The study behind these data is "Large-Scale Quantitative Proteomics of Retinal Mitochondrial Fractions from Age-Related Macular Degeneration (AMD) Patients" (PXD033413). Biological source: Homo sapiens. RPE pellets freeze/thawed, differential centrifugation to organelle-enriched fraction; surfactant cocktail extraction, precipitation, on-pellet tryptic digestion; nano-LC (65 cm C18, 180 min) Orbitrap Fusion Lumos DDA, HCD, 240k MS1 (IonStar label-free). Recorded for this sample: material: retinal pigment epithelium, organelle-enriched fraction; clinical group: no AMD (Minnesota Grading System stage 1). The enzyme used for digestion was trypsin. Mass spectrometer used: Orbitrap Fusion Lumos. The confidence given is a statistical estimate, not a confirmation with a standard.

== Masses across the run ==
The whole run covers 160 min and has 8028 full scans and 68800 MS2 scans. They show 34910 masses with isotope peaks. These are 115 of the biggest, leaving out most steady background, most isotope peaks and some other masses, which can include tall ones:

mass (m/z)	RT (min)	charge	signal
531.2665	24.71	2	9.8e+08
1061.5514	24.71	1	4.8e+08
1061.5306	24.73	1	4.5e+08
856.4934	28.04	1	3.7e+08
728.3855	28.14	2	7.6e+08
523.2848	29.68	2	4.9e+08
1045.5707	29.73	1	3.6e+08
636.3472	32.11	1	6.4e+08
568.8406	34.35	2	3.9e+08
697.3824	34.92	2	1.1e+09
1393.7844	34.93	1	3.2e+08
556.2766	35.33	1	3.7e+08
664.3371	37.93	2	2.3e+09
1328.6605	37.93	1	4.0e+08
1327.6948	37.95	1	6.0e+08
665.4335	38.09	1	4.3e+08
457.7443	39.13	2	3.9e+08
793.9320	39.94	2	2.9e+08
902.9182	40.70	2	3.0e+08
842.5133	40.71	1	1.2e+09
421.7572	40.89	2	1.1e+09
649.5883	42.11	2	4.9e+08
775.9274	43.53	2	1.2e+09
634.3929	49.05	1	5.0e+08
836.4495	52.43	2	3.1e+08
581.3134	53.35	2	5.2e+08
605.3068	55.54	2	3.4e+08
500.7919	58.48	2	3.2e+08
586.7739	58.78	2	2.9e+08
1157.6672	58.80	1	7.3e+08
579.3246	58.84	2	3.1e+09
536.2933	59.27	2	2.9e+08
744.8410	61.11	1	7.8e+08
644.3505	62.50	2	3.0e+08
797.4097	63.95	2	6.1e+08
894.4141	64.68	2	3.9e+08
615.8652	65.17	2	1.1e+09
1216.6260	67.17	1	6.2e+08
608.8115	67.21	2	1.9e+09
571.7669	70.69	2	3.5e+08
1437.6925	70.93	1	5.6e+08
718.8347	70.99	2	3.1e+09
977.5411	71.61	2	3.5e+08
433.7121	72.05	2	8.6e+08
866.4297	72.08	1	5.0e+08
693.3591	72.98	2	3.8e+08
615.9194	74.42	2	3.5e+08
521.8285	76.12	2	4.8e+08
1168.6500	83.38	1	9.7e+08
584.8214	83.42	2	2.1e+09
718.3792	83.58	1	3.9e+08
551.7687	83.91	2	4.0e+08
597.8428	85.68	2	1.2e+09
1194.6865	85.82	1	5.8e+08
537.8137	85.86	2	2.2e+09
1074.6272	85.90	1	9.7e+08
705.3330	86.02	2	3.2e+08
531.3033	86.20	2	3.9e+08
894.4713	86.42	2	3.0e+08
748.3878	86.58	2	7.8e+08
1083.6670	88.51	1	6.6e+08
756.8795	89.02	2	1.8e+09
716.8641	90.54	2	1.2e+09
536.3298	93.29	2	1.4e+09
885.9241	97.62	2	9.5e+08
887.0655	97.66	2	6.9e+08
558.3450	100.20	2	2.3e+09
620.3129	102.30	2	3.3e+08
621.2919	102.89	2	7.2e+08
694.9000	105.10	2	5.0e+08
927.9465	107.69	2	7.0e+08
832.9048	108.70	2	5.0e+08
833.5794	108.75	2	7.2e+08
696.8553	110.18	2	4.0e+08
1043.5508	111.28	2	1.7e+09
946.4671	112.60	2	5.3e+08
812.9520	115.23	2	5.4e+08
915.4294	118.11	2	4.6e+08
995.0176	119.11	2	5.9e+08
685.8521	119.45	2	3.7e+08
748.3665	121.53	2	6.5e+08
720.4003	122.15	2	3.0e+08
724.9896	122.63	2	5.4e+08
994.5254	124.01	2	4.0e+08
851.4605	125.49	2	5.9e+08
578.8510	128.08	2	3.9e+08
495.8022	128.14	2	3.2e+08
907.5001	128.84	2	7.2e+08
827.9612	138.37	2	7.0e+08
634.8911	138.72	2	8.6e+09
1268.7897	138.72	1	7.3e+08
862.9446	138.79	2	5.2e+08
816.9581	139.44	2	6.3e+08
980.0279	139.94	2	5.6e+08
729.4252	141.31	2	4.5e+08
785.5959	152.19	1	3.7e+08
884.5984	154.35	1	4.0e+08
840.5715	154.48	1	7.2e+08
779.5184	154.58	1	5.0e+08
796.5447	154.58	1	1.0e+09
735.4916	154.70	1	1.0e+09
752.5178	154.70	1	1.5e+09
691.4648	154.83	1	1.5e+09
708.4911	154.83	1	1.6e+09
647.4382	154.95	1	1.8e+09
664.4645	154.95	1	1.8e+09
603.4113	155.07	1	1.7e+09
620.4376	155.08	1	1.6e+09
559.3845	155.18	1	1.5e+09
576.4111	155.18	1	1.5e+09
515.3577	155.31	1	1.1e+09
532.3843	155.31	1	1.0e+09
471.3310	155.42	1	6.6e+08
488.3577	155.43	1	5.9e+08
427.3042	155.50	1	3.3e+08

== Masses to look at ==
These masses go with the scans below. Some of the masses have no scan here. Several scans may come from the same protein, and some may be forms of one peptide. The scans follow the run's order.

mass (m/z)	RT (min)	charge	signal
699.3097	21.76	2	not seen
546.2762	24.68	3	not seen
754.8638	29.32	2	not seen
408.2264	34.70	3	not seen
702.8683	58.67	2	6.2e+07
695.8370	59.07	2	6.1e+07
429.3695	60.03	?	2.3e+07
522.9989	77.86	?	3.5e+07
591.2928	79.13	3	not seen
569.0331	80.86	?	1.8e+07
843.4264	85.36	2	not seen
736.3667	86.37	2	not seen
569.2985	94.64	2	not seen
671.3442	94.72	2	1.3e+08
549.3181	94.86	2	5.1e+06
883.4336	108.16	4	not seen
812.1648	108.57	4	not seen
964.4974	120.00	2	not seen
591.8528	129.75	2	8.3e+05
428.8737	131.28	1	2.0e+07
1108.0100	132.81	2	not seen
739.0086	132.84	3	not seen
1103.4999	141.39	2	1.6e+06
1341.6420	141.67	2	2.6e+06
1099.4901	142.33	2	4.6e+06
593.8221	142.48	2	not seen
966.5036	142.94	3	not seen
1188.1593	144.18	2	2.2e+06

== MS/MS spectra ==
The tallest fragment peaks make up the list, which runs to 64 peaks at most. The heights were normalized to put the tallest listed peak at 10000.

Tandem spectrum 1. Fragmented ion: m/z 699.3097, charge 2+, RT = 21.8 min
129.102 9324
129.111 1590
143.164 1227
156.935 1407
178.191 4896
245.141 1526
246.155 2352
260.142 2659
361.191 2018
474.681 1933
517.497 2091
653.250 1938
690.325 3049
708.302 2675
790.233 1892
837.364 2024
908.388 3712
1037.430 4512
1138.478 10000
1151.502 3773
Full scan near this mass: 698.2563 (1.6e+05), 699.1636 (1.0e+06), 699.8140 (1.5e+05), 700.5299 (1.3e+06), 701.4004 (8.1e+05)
What it could be:
#1 MKTEAESNSNMR (high)
Protein: Pericentriolar material 1 protein (PCM1, Q15154)
Assigned peaks:
260.142	b2
361.191	b3
690.325	b6
708.302	y6
837.364	y7
908.388	y8
1037.430	y9
1138.478	y10

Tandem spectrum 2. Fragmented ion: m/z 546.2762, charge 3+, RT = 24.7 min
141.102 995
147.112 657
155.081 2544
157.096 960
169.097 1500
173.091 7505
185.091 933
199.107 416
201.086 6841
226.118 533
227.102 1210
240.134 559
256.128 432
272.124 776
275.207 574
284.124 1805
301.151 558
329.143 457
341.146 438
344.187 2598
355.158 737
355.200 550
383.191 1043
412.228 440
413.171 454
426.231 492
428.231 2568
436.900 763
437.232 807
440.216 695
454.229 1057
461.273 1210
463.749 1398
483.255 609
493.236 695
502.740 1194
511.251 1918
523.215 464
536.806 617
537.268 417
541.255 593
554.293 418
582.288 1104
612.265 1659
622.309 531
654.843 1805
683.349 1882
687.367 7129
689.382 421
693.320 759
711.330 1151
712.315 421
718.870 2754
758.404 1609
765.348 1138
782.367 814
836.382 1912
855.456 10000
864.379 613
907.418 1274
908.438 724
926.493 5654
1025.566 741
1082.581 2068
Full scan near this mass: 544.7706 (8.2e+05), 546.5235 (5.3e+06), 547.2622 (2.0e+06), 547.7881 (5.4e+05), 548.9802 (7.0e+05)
What it could be:
#1 AEAGPEGVAPAPEGEKK (very high)
Protein: Hypoxia up-regulated protein 1 (HYOU1, Q9Y4L1)
Assigned peaks:
141.102	int AP-CO
147.112	y1
155.081	int GP
157.096	int GV
169.097	int AP
173.091	a2
199.107	int PE-CO
201.086	b2
226.118	int AGP
227.102	int PE
240.134	int APA
272.124	b3
275.207	y2
284.124	int GPE
301.151	a4
329.143	b4
341.146	int GPEG
344.187	y6 2+
355.158	int EAGP
383.191	int PEGV
428.231	y8 2+
454.229	int PEGVA
461.273	y4
463.749	y9 2+
612.265	b7
654.843	y13 2+
683.349	y14 2+
687.367	y6
693.320	b8-H2O
711.330	b8
718.870	y15 2+
758.404	y7
782.367	b9
855.456	y8
926.493	y9
1025.566	y10
1082.581	y11

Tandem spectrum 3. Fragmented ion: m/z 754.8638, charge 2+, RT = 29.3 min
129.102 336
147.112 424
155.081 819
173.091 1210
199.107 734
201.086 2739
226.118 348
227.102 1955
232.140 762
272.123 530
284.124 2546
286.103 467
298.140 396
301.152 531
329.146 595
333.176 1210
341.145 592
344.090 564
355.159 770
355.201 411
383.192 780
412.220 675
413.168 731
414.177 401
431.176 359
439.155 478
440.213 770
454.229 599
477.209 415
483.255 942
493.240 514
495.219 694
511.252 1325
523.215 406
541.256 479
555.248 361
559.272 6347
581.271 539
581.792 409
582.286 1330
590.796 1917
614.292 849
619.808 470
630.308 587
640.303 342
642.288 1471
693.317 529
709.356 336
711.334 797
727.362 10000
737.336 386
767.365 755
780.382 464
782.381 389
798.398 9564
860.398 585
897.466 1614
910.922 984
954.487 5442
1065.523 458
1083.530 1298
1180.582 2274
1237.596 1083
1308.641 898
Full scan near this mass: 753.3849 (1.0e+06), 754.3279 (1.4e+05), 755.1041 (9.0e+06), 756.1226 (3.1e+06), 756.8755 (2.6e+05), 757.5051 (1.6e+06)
Against scan 2, this peptide measures about 128.09 Da lighter. Recurring here: scan 2's b2, b3, b4, b8 and y1. Moved by the same mass: scan 2's y4 to 333.176 (y3 here), y6 to 559.272 (y5 here), y7 to 630.308 (y6 here), y8 to 727.362 (y7 here), y9 to 798.398 (y8 here).
What it could be:
#1 AEAGPEGVAPAPEGEK (very high)
Protein: Hypoxia up-regulated protein 1 (HYOU1, Q9Y4L1)
Assigned peaks:
129.102	y1-H2O
147.112	y1
155.081	int GP
173.091	a2
199.107	int PE-CO
201.086	b2
226.118	int AGP
227.102	int PE
272.123	b3
284.124	int GPE
298.140	int APE
301.152	a4
329.146	b4
333.176	y3
341.145	int GPEG
355.159	int EAGP
383.192	int PEGV
413.168	int PEGE
454.229	int PEGVA
541.256	y5-H2O
559.272	y5
581.792	y12-H2O 2+
582.286	y12-NH3 2+
590.796	y12 2+
630.308	y6
693.317	b8-H2O
709.356	y7-H2O
711.334	b8
727.362	y7
780.382	y8-H2O
798.398	y8
897.466	y9
954.487	y10
1065.523	y11-H2O
1083.530	y11
1180.582	y12
1237.596	y13
1308.641	y14

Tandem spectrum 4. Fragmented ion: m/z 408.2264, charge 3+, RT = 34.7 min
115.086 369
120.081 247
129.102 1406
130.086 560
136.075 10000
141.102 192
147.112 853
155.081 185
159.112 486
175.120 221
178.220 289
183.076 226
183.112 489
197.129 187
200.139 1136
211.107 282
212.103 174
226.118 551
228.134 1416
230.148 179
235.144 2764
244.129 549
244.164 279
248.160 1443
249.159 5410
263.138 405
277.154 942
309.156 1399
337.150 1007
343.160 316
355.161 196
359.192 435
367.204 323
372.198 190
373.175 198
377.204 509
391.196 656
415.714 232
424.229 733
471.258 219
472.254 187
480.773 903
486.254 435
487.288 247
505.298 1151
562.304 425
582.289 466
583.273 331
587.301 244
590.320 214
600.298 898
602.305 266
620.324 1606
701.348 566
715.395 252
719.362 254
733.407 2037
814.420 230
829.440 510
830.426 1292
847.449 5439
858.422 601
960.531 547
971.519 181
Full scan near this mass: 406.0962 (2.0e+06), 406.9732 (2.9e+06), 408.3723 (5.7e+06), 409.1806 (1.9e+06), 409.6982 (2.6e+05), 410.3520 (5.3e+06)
What it could be:
#1 VYINLDKETK (very high)
Protein: NADH dehydrogenase [ubiquinone] iron-sulfur protein 6, mitochondrial (NDUFS6, O75380)
Assigned peaks:
129.102	y1-H2O
130.086	y1-NH3
136.075	imm. Y
147.112	y1
200.139	int IN-CO
228.134	int IN
230.148	y2-H2O
235.144	a2
244.129	int DK
248.160	y2
249.159	int YI-CO
263.138	b2
277.154	int YI
343.160	int NLD
359.192	y3-H2O
367.204	y6 2+
377.204	y3
391.196	int YIN
415.714	y7-NH3 2+
424.229	y7 2+
471.258	int NLDK
472.254	b4-H2O
480.773	y8 2+
486.254	int LDKE
487.288	y4-H2O
505.298	y4
562.304	y9 2+
620.324	y5
701.348	b6-NH3
715.395	y6-H2O
733.407	y6
829.440	b7-NH3
830.426	y7-NH3
847.449	y7
960.531	y8

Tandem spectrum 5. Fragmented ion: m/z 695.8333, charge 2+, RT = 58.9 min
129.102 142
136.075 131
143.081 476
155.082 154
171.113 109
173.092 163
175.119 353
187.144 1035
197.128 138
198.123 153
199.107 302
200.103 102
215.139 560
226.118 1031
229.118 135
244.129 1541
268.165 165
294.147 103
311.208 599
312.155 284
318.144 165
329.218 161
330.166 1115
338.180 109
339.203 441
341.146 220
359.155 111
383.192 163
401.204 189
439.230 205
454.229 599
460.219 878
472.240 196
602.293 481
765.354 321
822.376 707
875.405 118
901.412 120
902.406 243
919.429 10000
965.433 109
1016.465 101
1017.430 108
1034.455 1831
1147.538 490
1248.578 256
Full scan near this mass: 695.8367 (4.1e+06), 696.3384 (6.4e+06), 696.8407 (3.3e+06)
What it could be:
#1 AATLDPGYYTYR (very high)
Protein: Receptor for retinol uptake STRA6 (STRA6, Q9BX79)
Assigned peaks:
136.075	imm. Y
143.081	b2
155.082	int PG
173.092	int AT
175.119	y1
187.144	int TL-CO
197.128	int TL-H2O
215.139	int TL
226.118	b3-H2O
229.118	int LD
244.129	b3
312.155	int TLD-H2O
318.144	int PGY
330.166	int TLD
338.180	y2
339.203	b4-H2O
383.192	int LDPG
401.204	int ATLD
439.230	y3
454.229	b5-H2O
460.219	y7 2+
472.240	b5
602.293	y4
765.354	y5
822.376	y6
901.412	y7-H2O
902.406	y7-NH3
919.429	y7
1017.430	y8-NH3
1034.455	y8
1147.538	y9
1248.578	y10

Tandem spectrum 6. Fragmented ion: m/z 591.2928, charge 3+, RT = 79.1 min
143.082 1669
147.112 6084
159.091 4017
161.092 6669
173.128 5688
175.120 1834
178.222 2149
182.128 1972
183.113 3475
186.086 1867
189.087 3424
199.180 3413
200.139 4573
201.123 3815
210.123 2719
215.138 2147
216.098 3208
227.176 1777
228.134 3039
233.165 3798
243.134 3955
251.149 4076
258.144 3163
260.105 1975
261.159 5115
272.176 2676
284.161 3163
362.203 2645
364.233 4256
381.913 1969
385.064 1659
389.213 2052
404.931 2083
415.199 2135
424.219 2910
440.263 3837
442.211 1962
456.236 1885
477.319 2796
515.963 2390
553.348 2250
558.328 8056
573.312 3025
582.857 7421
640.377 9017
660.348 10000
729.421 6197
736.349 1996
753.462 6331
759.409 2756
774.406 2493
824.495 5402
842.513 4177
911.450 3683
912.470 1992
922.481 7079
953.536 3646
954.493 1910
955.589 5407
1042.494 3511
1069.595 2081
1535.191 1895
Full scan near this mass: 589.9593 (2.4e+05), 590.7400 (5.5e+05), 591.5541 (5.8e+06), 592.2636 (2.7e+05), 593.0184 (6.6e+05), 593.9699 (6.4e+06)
What it could be:
#1 TSLELWMHTDPVSQK (very high)
Protein: Nicastrin (NCSTN, Q92542)
Assigned peaks:
147.112	y1
159.091	imm. W
161.092	a2
189.087	b2
258.144	y2-NH3
284.161	b3-H2O
362.203	y3
456.236	y8 2+
558.328	y5
774.406	y7
911.450	y8
1042.494	y9

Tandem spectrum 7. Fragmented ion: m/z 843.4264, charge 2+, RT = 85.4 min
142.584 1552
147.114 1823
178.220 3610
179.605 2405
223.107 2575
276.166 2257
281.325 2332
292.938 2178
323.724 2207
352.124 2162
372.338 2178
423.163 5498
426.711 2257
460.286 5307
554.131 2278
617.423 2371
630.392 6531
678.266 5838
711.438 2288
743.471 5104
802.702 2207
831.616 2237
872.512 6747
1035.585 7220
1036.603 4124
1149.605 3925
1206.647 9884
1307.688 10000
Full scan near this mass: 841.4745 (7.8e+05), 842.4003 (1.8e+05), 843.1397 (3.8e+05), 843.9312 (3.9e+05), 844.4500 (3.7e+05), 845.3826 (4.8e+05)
What it could be:
#1 YSQTGNYELAVALSR[Methyl] (high)
Protein: Dolichyl-diphosphooligosaccharide--protein glycosyltransferase 48 kDa subunit (DDOST, P39656)
Assigned peaks:
223.107	a2
276.166	y2
460.286	y4
630.392	y6
743.471	y7
872.512	y8
1035.585	y9
1149.605	y10
1206.647	y11
1307.688	y12

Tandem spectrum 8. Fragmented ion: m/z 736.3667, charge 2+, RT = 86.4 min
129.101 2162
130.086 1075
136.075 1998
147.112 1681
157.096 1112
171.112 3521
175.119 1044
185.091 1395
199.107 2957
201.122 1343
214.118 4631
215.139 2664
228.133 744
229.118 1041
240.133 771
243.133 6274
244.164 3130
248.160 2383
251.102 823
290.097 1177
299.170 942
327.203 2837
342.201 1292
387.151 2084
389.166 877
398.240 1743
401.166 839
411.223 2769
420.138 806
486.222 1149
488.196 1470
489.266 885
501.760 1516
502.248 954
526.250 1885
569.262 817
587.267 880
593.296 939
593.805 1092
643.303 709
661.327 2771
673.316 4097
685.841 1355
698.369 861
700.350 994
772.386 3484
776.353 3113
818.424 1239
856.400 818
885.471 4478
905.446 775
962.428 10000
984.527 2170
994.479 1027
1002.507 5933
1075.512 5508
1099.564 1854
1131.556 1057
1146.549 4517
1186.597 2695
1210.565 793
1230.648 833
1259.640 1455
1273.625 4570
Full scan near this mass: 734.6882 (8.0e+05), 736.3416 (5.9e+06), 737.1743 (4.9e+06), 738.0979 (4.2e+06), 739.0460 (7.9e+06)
What it could be:
#1 TPSSDVLVFDYTK (very high)
Protein: Histone-binding protein RBBP4 (RBBP4, Q09028) (or a close relative)
Assigned peaks:
129.101	y1-H2O
130.086	y1-NH3
136.075	imm. Y
147.112	y1
171.112	a2
199.107	b2
248.160	y2
290.097	int SSD
387.151	int PSSD
389.166	int SSDV
411.223	y3
486.222	int PSSDV
488.196	b5
526.250	y4
569.262	b6-H2O
587.267	b6
593.805	y10 2+
673.316	y5
685.841	y12 2+
700.350	b7
772.386	y6
885.471	y7
984.527	y8
1099.564	y9
1186.597	y10
1273.625	y11
Likely co-fragmented peptide: VNLAIWDTAGQER (2+), giving y1 175.119, b2 214.118, b3 327.203, b4 398.240, y6 661.327, y7 776.353, y8 962.428, y9 1075.512, y10 1146.549, y11 1259.640

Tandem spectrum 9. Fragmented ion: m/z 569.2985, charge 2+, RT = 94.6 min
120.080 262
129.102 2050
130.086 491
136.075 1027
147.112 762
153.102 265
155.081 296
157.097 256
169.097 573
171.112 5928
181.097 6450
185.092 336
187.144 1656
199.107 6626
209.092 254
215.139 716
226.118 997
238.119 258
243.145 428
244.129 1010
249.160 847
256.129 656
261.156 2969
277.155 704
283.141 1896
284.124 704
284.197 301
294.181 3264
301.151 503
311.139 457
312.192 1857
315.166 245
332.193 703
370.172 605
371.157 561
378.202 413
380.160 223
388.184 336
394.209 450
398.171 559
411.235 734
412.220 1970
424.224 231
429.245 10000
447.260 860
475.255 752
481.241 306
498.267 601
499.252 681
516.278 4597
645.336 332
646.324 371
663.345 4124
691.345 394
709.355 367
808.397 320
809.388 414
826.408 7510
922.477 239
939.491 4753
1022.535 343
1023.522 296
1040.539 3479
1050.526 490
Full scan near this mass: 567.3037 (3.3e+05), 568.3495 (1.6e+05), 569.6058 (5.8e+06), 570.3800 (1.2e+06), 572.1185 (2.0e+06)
What it could be:
#1 PTIYFSPANK (very high)
Protein: Protein disulfide-isomerase A3 (PDIA3, P30101)
Assigned peaks:
120.080	imm. F
129.102	y1-H2O
130.086	y1-NH3
136.075	imm. Y
147.112	y1
157.097	int SP-CO
169.097	int PA
171.112	a2
181.097	b2-H2O
185.092	int SP
187.144	int TI-CO
199.107	b2
215.139	int TI
238.119	int SPA-H2O
243.145	y2-H2O
244.129	y2-NH3
249.160	int IY-CO
256.129	int SPA
261.156	y2
277.155	int IY
283.141	int PAN
284.197	a3
294.181	b3-H2O
311.139	int YF
312.192	b3
315.166	y3-NH3
332.193	y3
370.172	int SPAN
378.202	int TIY
380.160	int YFS-H2O
398.171	int YFS
411.235	y4-H2O
412.220	y4-NH3
424.224	int IYF
429.245	y4
447.260	a4
475.255	b4
498.267	y5-H2O
499.252	y5-NH3
516.278	y5
645.336	y6-H2O
646.324	y6-NH3
663.345	y6
691.345	b6-H2O
709.355	b6
808.397	y7-H2O
809.388	y7-NH3
826.408	y7
939.491	y8
1022.535	y9-H2O
1023.522	y9-NH3
1040.539	y9

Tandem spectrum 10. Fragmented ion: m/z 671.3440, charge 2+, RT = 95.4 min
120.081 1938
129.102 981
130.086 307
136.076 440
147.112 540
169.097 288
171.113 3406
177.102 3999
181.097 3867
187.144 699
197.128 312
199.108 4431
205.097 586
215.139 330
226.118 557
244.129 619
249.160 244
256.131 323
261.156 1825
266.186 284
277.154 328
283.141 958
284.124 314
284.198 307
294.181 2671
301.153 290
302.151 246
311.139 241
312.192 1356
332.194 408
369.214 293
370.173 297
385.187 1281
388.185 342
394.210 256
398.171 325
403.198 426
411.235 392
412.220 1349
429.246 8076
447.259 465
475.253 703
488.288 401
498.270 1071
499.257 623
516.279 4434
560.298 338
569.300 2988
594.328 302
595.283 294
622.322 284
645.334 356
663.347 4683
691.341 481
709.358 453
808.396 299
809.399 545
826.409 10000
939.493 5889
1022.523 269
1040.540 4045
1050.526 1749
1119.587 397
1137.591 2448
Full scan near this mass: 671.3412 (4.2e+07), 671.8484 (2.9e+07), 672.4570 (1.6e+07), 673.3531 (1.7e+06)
Relative to scan 9, the neutral mass is about 204.09 Da heavier. The peaks in common include that scan's y1, y2, y3, y4, y6, y8 and y9. Shifted by that mass: that scan's b2 to 403.198 (b4 here), b3 to 516.279 (b5 here).
What it could be:
#1 GFPTIYFSPANK (very high)
Protein: Protein disulfide-isomerase A3 (PDIA3, P30101)
Assigned peaks:
120.081	imm. F
129.102	y1-H2O
130.086	y1-NH3
136.076	imm. Y
147.112	y1
169.097	int PA
171.113	int PT-CO
177.102	a2
181.097	int PT-H2O
187.144	int TI-CO
197.128	int TI-H2O
199.108	int PT
205.097	b2
215.139	int TI
244.129	y2-NH3
249.160	int IY-CO
256.131	int SPA
261.156	y2
277.154	int IY
283.141	int PAN
294.181	int PTI-H2O
302.151	b3
311.139	int YF
312.192	int PTI
332.194	y3
370.173	int SPAN
385.187	b4-H2O
398.171	int YFS
403.198	b4
411.235	y4-H2O
412.220	y4-NH3
429.246	y4
475.253	int PTIY
488.288	a5
498.270	b5-H2O
499.257	y5-NH3
516.279	b5
560.298	y10-H2O 2+
569.300	y10 2+
622.322	int PTIYF
645.334	y6-H2O
663.347	y6
709.358	int PTIYFS
808.396	b7-H2O
826.409	b7
939.493	y8
1022.523	y9-H2O
1040.540	y9
1119.587	y10-H2O
1137.591	y10

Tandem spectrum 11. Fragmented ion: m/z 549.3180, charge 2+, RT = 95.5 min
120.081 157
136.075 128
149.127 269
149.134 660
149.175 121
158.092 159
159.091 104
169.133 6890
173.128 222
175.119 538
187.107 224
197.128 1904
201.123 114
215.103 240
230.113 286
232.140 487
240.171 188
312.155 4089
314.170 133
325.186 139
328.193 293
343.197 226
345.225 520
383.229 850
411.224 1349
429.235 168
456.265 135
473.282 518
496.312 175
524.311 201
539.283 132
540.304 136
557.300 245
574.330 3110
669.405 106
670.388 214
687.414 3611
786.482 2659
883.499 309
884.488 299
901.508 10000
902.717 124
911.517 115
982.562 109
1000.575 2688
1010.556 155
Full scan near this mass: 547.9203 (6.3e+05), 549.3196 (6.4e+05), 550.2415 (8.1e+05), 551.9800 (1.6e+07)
What it could be:
#1 PVDVLTQIGR (very high)
Protein: Voltage-gated monoatomic cation channel TMEM109 (TMEM109, Q9BVC6)
Assigned peaks:
158.092	y1-NH3
169.133	a2
175.119	y1
187.107	int VD-CO
197.128	b2
215.103	int VD
230.113	int TQ
232.140	y2
312.155	b3
314.170	int VDV
325.186	int LTQ-H2O
343.197	int LTQ
345.225	y3
383.229	a4
411.224	b4
429.235	int DVLT
473.282	y4
496.312	a5
524.311	b5
557.300	y5-NH3
574.330	y5
669.405	y6-H2O
670.388	y6-NH3
687.414	y6
786.482	y7
883.499	y8-H2O
884.488	y8-NH3
901.508	y8
982.562	y9-H2O
1000.575	y9

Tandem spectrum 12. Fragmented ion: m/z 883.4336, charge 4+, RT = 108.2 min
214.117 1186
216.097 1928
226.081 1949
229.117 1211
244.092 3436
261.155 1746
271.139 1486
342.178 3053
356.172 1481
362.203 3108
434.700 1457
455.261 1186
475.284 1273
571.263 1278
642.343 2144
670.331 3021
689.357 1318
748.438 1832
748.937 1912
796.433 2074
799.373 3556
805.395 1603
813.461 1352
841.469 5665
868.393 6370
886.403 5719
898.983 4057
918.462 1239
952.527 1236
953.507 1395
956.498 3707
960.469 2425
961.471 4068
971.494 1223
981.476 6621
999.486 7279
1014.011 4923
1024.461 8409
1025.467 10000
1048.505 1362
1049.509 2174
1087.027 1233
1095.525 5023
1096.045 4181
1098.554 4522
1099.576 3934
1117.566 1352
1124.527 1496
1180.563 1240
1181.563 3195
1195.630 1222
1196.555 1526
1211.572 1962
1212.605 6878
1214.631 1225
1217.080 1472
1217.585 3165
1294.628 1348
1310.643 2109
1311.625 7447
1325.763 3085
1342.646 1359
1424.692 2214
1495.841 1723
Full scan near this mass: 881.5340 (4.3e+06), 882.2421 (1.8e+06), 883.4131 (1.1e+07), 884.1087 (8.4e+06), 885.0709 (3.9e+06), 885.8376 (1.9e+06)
What it could be:
#1 FAHTNVESLVNEYDDN[Deamidated]GEGIILFRPSHLTNK (very high)
Protein: Protein disulfide-isomerase A3 (PDIA3, P30101)
Assigned peaks:
214.117	int NV
216.097	int TN
226.081	int NE-H2O
229.117	int VE
244.092	int NE
261.155	y2
356.172	b3
362.203	y3
434.700	b8-H2O 2+
475.284	y4
571.263	b5
670.331	b6
748.438	y13 2+
748.937	y13 2+ isotope
796.433	y7
799.373	b7
841.469	y15 2+
868.393	b8-H2O
886.403	b8
898.983	y16 2+
952.527	y8
956.498	y17 2+
971.494	a9
981.476	b9-H2O
999.486	b9
1014.011	y18 2+
1087.027	y19-NH3 2+
1098.554	b10
1212.605	b11
1217.080	y21 2+
1217.585	y21 2+ isotope
1325.763	y11

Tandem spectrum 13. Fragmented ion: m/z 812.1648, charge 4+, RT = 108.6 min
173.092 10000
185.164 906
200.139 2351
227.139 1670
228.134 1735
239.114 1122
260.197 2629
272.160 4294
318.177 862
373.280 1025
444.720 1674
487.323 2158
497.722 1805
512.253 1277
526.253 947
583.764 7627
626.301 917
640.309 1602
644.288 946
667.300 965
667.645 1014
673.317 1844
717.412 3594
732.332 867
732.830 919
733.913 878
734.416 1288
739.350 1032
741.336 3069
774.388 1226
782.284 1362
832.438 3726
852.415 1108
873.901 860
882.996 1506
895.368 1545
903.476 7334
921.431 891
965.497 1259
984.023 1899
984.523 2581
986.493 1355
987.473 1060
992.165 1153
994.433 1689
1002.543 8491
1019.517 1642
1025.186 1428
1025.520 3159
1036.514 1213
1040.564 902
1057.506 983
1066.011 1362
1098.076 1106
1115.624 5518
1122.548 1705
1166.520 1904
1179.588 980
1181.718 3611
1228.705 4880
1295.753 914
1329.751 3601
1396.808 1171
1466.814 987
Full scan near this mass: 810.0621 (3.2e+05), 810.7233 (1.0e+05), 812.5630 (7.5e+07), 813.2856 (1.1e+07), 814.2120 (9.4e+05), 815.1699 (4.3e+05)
What it could be:
#1 TAVIDHHNYDISDLGQHTLIVADTENLLK (very high)
Protein: Dolichyl-diphosphooligosaccharide--protein glycosyltransferase 48 kDa subunit (DDOST, P39656)
Assigned peaks:
173.092	b2
200.139	int NL-CO
228.134	int NL
239.114	int HT
260.197	y2
272.160	b3
373.280	y3
444.720	b8 2+
487.323	y4
526.253	b9 2+
583.764	b10 2+
640.309	b11 2+
673.317	b18 3+
717.412	y6
732.332	b13-H2O 2+
732.830	b13-H2O 2+ isotope
733.913	y13 2+
734.416	y13 2+ isotope
741.336	b13 2+
774.388	b7
832.438	y7
882.996	y16 2+
903.476	y8
984.023	y18 2+
984.523	y9-H2O
992.165	y26 3+
1002.543	y9
1025.186	y27 3+
1025.520	y27 3+ isotope
1040.564	y19 2+
1057.506	b19-NH3 2+
1066.011	b19 2+
1098.076	y20 2+
1115.624	y10
1122.548	b20 2+
1166.520	b10
1228.705	y11
1329.751	y12
1466.814	y13

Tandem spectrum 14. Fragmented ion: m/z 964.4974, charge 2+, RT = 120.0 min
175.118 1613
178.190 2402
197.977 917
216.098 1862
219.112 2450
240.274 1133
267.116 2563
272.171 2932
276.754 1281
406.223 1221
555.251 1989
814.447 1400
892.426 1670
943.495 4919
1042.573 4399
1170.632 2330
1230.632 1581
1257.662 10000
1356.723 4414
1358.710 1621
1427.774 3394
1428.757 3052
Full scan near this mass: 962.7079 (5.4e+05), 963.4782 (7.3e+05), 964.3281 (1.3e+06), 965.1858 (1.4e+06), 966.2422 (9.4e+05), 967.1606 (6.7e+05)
What it could be:
#1 GVNTEAVSQVEAAVMAVPR (very high)
Protein: KN motif and ankyrin repeat domain-containing protein 1 (KANK1, Q14678)
Assigned peaks:
175.118	y1
216.098	int NT
272.171	y2
555.251	b6-NH3
814.447	y8
943.495	y9
1042.573	y10
1170.632	y11
1257.662	y12
1356.723	y13
1427.774	y14

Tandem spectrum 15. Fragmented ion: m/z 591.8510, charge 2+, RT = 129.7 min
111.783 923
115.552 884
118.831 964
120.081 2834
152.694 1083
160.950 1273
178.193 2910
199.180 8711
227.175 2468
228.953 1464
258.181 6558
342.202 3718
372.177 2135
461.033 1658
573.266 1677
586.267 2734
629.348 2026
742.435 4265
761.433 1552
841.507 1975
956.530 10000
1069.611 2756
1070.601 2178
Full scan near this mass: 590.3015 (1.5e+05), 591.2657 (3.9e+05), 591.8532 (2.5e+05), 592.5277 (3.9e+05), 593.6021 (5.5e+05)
What it could be:
#1 ILDVLEEIPK[Methyl] (very low)
#2 ILDVLE[Methyl]EIPK (very low)
#3 ILDVLEE[Methyl]IPK (very low)
Protein: NADH dehydrogenase [ubiquinone] 1 alpha subcomplex subunit 5 (NDUFA5, Q16718), if the peptide is right
Assigned peaks (best match):
199.180	a2
227.175	b2
258.181	y2
342.202	b3
372.177	int LEE
629.348	y5
742.435	y6
841.507	y7
956.530	y8
1069.611	y9

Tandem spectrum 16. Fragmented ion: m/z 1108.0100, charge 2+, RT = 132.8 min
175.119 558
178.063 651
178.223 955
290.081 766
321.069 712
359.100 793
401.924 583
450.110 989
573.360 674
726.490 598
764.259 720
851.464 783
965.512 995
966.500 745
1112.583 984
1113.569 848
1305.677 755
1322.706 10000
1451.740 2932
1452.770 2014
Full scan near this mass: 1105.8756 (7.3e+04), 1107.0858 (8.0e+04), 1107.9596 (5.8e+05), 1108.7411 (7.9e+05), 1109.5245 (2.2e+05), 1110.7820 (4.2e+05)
What it could be:
#1 C[Carbamidomethyl]C[Carbamidomethyl]ESNLEPLFNGYIETLR (high)
Assigned peaks:
175.119	y1
290.081	int C[Carbamidomethyl]E
321.069	b2
450.110	b3
764.259	b6
851.464	y7
965.512	y8
1112.583	y9
1305.677	y11-NH3
1322.706	y11
1451.740	y12

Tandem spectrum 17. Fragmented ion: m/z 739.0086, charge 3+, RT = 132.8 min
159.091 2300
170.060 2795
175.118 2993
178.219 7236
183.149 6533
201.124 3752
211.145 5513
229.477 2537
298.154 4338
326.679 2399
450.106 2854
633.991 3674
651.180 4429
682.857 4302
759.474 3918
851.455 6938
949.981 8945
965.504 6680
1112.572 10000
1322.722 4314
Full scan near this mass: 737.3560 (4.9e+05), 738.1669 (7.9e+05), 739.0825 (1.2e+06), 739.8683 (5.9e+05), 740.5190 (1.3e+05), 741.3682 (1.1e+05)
The same neutral mass as scan 16, in a different charge state and at about the same time. Shared peaks include scan 16's b3, y1, y7, y8, y9 and y11.
What it could be:
#1 C[Carbamidomethyl]C[Carbamidomethyl]ESNLEPLFNGYIETLR (high)
Assigned peaks:
175.118	y1
450.106	b3
651.180	b5
851.455	y7
965.504	y8
1112.572	y9
1322.722	y11

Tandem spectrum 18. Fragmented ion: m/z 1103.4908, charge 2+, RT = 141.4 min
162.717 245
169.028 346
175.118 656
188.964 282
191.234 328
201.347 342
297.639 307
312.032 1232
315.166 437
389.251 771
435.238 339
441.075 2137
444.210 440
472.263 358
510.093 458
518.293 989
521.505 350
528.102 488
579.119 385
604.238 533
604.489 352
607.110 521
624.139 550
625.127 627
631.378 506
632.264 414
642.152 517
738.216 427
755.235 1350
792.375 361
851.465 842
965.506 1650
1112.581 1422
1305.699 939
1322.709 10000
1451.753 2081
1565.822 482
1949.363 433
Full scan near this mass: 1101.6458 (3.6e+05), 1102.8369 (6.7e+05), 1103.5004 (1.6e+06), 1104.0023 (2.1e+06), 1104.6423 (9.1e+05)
Relative to scan 17, this peptide measures about 9.04 Da lighter. Recurring here: scan 17's y1, y7, y8, y9 and y11. Moved by the same mass: that scan's b3 to 441.075, b5 to 642.152.
What it could be:
#1 C[Trioxidation]C[Carbamidomethyl]ESNLEPLFNGYIETLR (high)
Assigned peaks:
175.118	y1
312.032	b2
315.166	int SNL
389.251	y3
441.075	b3
444.210	int ESNL
510.093	b4-H2O
518.293	y4
528.102	b4
624.139	b5-H2O
625.127	b5-NH3
631.378	y5
642.152	b5
755.235	b6
851.465	y7
965.506	y8
1112.581	y9
1322.709	y11
1451.753	y12

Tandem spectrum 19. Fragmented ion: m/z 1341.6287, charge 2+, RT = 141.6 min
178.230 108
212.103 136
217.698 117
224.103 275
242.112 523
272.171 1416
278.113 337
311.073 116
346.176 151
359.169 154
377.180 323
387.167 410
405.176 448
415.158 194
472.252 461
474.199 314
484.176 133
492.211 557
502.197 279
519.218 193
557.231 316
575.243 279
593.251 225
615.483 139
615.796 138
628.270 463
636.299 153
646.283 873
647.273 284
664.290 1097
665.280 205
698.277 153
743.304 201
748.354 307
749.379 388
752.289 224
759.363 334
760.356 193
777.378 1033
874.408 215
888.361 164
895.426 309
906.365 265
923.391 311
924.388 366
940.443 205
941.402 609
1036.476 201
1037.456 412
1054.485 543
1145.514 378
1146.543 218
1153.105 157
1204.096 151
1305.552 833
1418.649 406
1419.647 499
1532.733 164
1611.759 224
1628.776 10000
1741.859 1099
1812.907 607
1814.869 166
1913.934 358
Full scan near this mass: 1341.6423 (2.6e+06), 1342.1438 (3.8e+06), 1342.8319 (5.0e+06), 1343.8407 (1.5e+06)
What it could be:
#1 YNPGSYSTAIPLLC[Carbamidomethyl]SYFFEAEPR (very high)
Protein: Retinol-binding protein 3 (RBP3, P10745)
Assigned peaks:
212.103	int NP
224.103	int PGS-H2O
242.112	int PGS
272.171	y2
278.113	b2
405.176	int PGSY
415.158	b4-NH3
472.252	y4
492.211	int PGSYS
502.197	b5-NH3
519.218	b5
748.354	y6
752.289	b7-NH3
895.426	y7
923.391	b9-H2O
941.402	b9
1036.476	b10-H2O
1037.456	b10-NH3
1054.485	b10
1145.514	y9
1305.552	y10
1418.649	y11
1419.647	y11 isotope
1611.759	y13-NH3
1628.776	y13
1741.859	y14
1812.907	y15
1913.934	y16

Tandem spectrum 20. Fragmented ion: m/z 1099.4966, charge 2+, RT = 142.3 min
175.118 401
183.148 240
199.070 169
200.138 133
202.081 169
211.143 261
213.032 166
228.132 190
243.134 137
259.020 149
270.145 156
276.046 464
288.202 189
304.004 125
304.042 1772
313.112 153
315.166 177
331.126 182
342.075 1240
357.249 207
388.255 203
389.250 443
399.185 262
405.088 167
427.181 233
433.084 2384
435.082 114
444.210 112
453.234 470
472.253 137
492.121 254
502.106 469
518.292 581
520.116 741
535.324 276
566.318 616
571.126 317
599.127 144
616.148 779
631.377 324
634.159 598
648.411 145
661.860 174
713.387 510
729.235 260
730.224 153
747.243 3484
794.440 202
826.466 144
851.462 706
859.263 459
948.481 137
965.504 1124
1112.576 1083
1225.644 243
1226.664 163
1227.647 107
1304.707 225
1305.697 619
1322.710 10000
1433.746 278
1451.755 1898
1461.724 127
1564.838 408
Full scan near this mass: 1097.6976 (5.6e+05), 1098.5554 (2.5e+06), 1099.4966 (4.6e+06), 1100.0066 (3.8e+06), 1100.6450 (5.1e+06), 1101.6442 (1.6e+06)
Relative to scan 17, the neutral mass is about 17.03 Da lighter. Recurring here: scan 17's y1, y7, y8, y9 and y11. Moved by the same mass: scan 17's b3 to 433.084, b5 to 634.159.
What it could be:
#1 C[Pyro-carbamidomethyl]C[Carbamidomethyl]ESNLEPLFNGYIETLR (high)
Assigned peaks:
175.118	y1
183.148	int PL-CO
200.138	int NL-CO
202.081	int SN
211.143	int PL
228.132	int NL
243.134	int LE
276.046	a2
288.202	y2
304.042	b2
313.112	int ESN-H2O
315.166	int SNL
331.126	int ESN
389.250	y3
405.088	a3
433.084	b3
444.210	int ESNL
472.253	int PLFN
492.121	a4
502.106	b4-H2O
518.292	y4
520.116	b4
616.148	b5-H2O
631.377	y5
634.159	b5
661.860	y11 2+
729.235	b6-H2O
747.243	b6
794.440	y6
851.462	y7
859.263	b7-NH3
948.481	y8-NH3
965.504	y8
1112.576	y9
1304.707	y11-H2O
1322.710	y11
1433.746	y12-H2O
1451.755	y12
1564.838	y13

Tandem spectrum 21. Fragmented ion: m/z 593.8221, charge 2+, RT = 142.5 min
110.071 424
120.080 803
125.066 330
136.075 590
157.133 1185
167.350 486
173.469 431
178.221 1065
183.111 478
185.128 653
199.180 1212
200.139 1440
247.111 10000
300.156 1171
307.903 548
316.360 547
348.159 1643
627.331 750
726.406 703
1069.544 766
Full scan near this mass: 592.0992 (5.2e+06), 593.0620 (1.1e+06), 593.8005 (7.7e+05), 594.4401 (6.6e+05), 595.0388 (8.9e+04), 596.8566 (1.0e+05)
What it could be:
#1 ALDLDVVLTPM (very high)
Protein: Fatty-acid amide hydrolase 1 (FAAH, O00519)
Assigned peaks:
157.133	a2
185.128	b2
247.111	y2
300.156	b3
348.159	y3
627.331	b6
726.406	b7

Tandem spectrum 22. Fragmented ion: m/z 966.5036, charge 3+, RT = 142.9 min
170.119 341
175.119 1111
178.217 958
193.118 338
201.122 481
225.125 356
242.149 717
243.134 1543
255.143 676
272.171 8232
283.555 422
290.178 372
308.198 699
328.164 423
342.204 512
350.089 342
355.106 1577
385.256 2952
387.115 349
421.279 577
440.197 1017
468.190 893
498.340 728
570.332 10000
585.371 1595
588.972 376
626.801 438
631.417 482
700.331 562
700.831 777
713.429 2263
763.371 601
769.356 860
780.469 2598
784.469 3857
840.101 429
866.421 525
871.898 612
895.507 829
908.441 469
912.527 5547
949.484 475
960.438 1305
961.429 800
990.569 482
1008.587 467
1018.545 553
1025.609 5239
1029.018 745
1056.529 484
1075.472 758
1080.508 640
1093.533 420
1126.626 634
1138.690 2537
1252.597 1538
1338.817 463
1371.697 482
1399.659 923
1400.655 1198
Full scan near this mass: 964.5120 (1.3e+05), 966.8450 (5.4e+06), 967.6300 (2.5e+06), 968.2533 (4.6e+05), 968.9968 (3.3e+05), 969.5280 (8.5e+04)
What it could be:
#1 IEVSQSHPAMTAFC[Carbamidomethyl]SLLLQAQSLLPR (very high)
Protein: Receptor for retinol uptake STRA6 (STRA6, Q9BX79)
Assigned peaks:
175.119	y1
201.122	int SL
225.125	b2-H2O
242.149	int LQ
243.134	b2
255.143	y2-NH3
272.171	y2
328.164	int QAQ
342.204	b3
385.256	y3
498.340	y4
585.371	y5
626.801	b12 2+
700.331	b13 2+
700.831	b13 2+ isotope
713.429	y6
763.371	b7-H2O
784.469	y7
871.898	b16-NH3 2+
895.507	y8-NH3
912.527	y8
949.484	b9
1008.587	y9-NH3
1025.609	y9
1080.508	b10
1138.690	y10
1252.597	b12
1338.817	y12
1399.659	b13
1400.655	b13 isotope

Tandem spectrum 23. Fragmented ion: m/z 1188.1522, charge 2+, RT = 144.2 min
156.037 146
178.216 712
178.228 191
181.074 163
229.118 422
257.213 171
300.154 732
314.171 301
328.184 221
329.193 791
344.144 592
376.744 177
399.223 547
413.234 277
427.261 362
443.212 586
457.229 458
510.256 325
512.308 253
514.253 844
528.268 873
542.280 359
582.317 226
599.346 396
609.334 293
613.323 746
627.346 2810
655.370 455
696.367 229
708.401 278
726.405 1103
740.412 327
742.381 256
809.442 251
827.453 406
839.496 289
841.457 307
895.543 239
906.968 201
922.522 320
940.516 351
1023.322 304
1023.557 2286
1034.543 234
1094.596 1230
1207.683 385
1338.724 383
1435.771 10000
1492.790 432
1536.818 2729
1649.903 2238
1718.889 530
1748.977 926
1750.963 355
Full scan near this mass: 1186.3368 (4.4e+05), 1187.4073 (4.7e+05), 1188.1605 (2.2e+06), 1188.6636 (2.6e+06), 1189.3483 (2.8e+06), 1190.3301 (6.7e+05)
Compared with scan 21, the neutral mass is about 1188.66 Da heavier. Recurring here: scan 21's b3, b6 and b7. Moved by the same mass: scan 21's y2 to 1435.771 (y14 here), y3 to 1536.818 (y15 here).
What it could be:
#1 ALDLDVVLTPMLAPALDLNAPGR (very high)
Protein: Fatty-acid amide hydrolase 1 (FAAH, O00519)
Assigned peaks:
229.118	int LD
300.154	b3
314.171	int DVV
328.184	int LDV
329.193	y3
344.144	int DLD
413.234	b4
443.212	int DLDV
457.229	int LDLD
510.256	b5-H2O
528.268	b5
609.334	b6-H2O
627.346	b6
708.401	b7-H2O
726.405	b7
742.381	y7
839.496	b8
922.522	b9-H2O
1023.557	y10
1094.596	y11
1207.683	y12
1338.724	y13
1435.771	y14
1536.818	y15
1649.903	y16
1748.977	b17

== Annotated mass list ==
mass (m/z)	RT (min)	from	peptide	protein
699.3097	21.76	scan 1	MKTEAESNSNMR	PCM1
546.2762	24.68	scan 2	AEAGPEGVAPAPEGEKK	HYOU1
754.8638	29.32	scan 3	AEAGPEGVAPAPEGEK	HYOU1
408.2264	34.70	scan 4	VYINLDKETK	NDUFS6
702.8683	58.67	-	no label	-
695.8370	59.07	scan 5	AATLDPGYYTYR	STRA6
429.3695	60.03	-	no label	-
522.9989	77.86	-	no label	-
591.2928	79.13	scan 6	TSLELWMHTDPVSQK	NCSTN
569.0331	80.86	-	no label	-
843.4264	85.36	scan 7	YSQTGNYELAVALSR[Methyl]	DDOST
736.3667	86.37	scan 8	TPSSDVLVFDYTK	RBBP4 (or a close relative)
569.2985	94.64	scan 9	PTIYFSPANK	PDIA3
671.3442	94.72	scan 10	GFPTIYFSPANK	PDIA3
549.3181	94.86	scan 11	PVDVLTQIGR	TMEM109
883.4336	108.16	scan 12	FAHTNVESLVNEYDDN[Deamidated]GEGIILFRPSHLTNK	PDIA3
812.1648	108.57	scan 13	TAVIDHHNYDISDLGQHTLIVADTENLLK	DDOST
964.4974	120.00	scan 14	GVNTEAVSQVEAAVMAVPR	KANK1
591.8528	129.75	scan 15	ILDVLEEIPK[Methyl] (only a guess)	NDUFA5, if the peptide is right
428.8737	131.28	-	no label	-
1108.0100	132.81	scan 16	C[Carbamidomethyl]C[Carbamidomethyl]ESNLEPLFNGYIETLR	-
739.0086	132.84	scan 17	C[Carbamidomethyl]C[Carbamidomethyl]ESNLEPLFNGYIETLR	-
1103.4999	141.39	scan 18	C[Trioxidation]C[Carbamidomethyl]ESNLEPLFNGYIETLR	-
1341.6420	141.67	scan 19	YNPGSYSTAIPLLC[Carbamidomethyl]SYFFEAEPR	RBP3
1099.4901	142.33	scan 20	C[Pyro-carbamidomethyl]C[Carbamidomethyl]ESNLEPLFNGYIETLR	-
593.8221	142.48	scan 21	ALDLDVVLTPM	FAAH
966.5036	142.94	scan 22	IEVSQSHPAMTAFC[Carbamidomethyl]SLLLQAQSLLPR	STRA6
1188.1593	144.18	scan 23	ALDLDVVLTPMLAPALDLNAPGR	FAAH

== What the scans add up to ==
- Scans 2 and 3: 2 peptides of Hypoxia up-regulated protein 1 (HYOU1, Q9Y4L1). These scans cover residues 670-686 of its 999 residues.
- Scans 5 and 22: 2 peptides of Receptor for retinol uptake STRA6 (STRA6, Q9BX79). These scans cover residues 556-567 and 572-597 of its 667 residues.
- Scans 7 and 13: 2 peptides of Dolichyl-diphosphooligosaccharide--protein glycosyltransferase 48 kDa subunit (DDOST, P39656). These scans cover residues 154-182 and 283-297 of its 456 residues.
- Scans 9, 10 and 12: 3 peptides of Protein disulfide-isomerase A3 (PDIA3, P30101). These scans cover residues 184-214 and 449-460 of its 505 residues.
- Scans 21 and 23: 2 peptides of Fatty-acid amide hydrolase 1 (FAAH, O00519). These scans cover residues 464-486 of its 579 residues.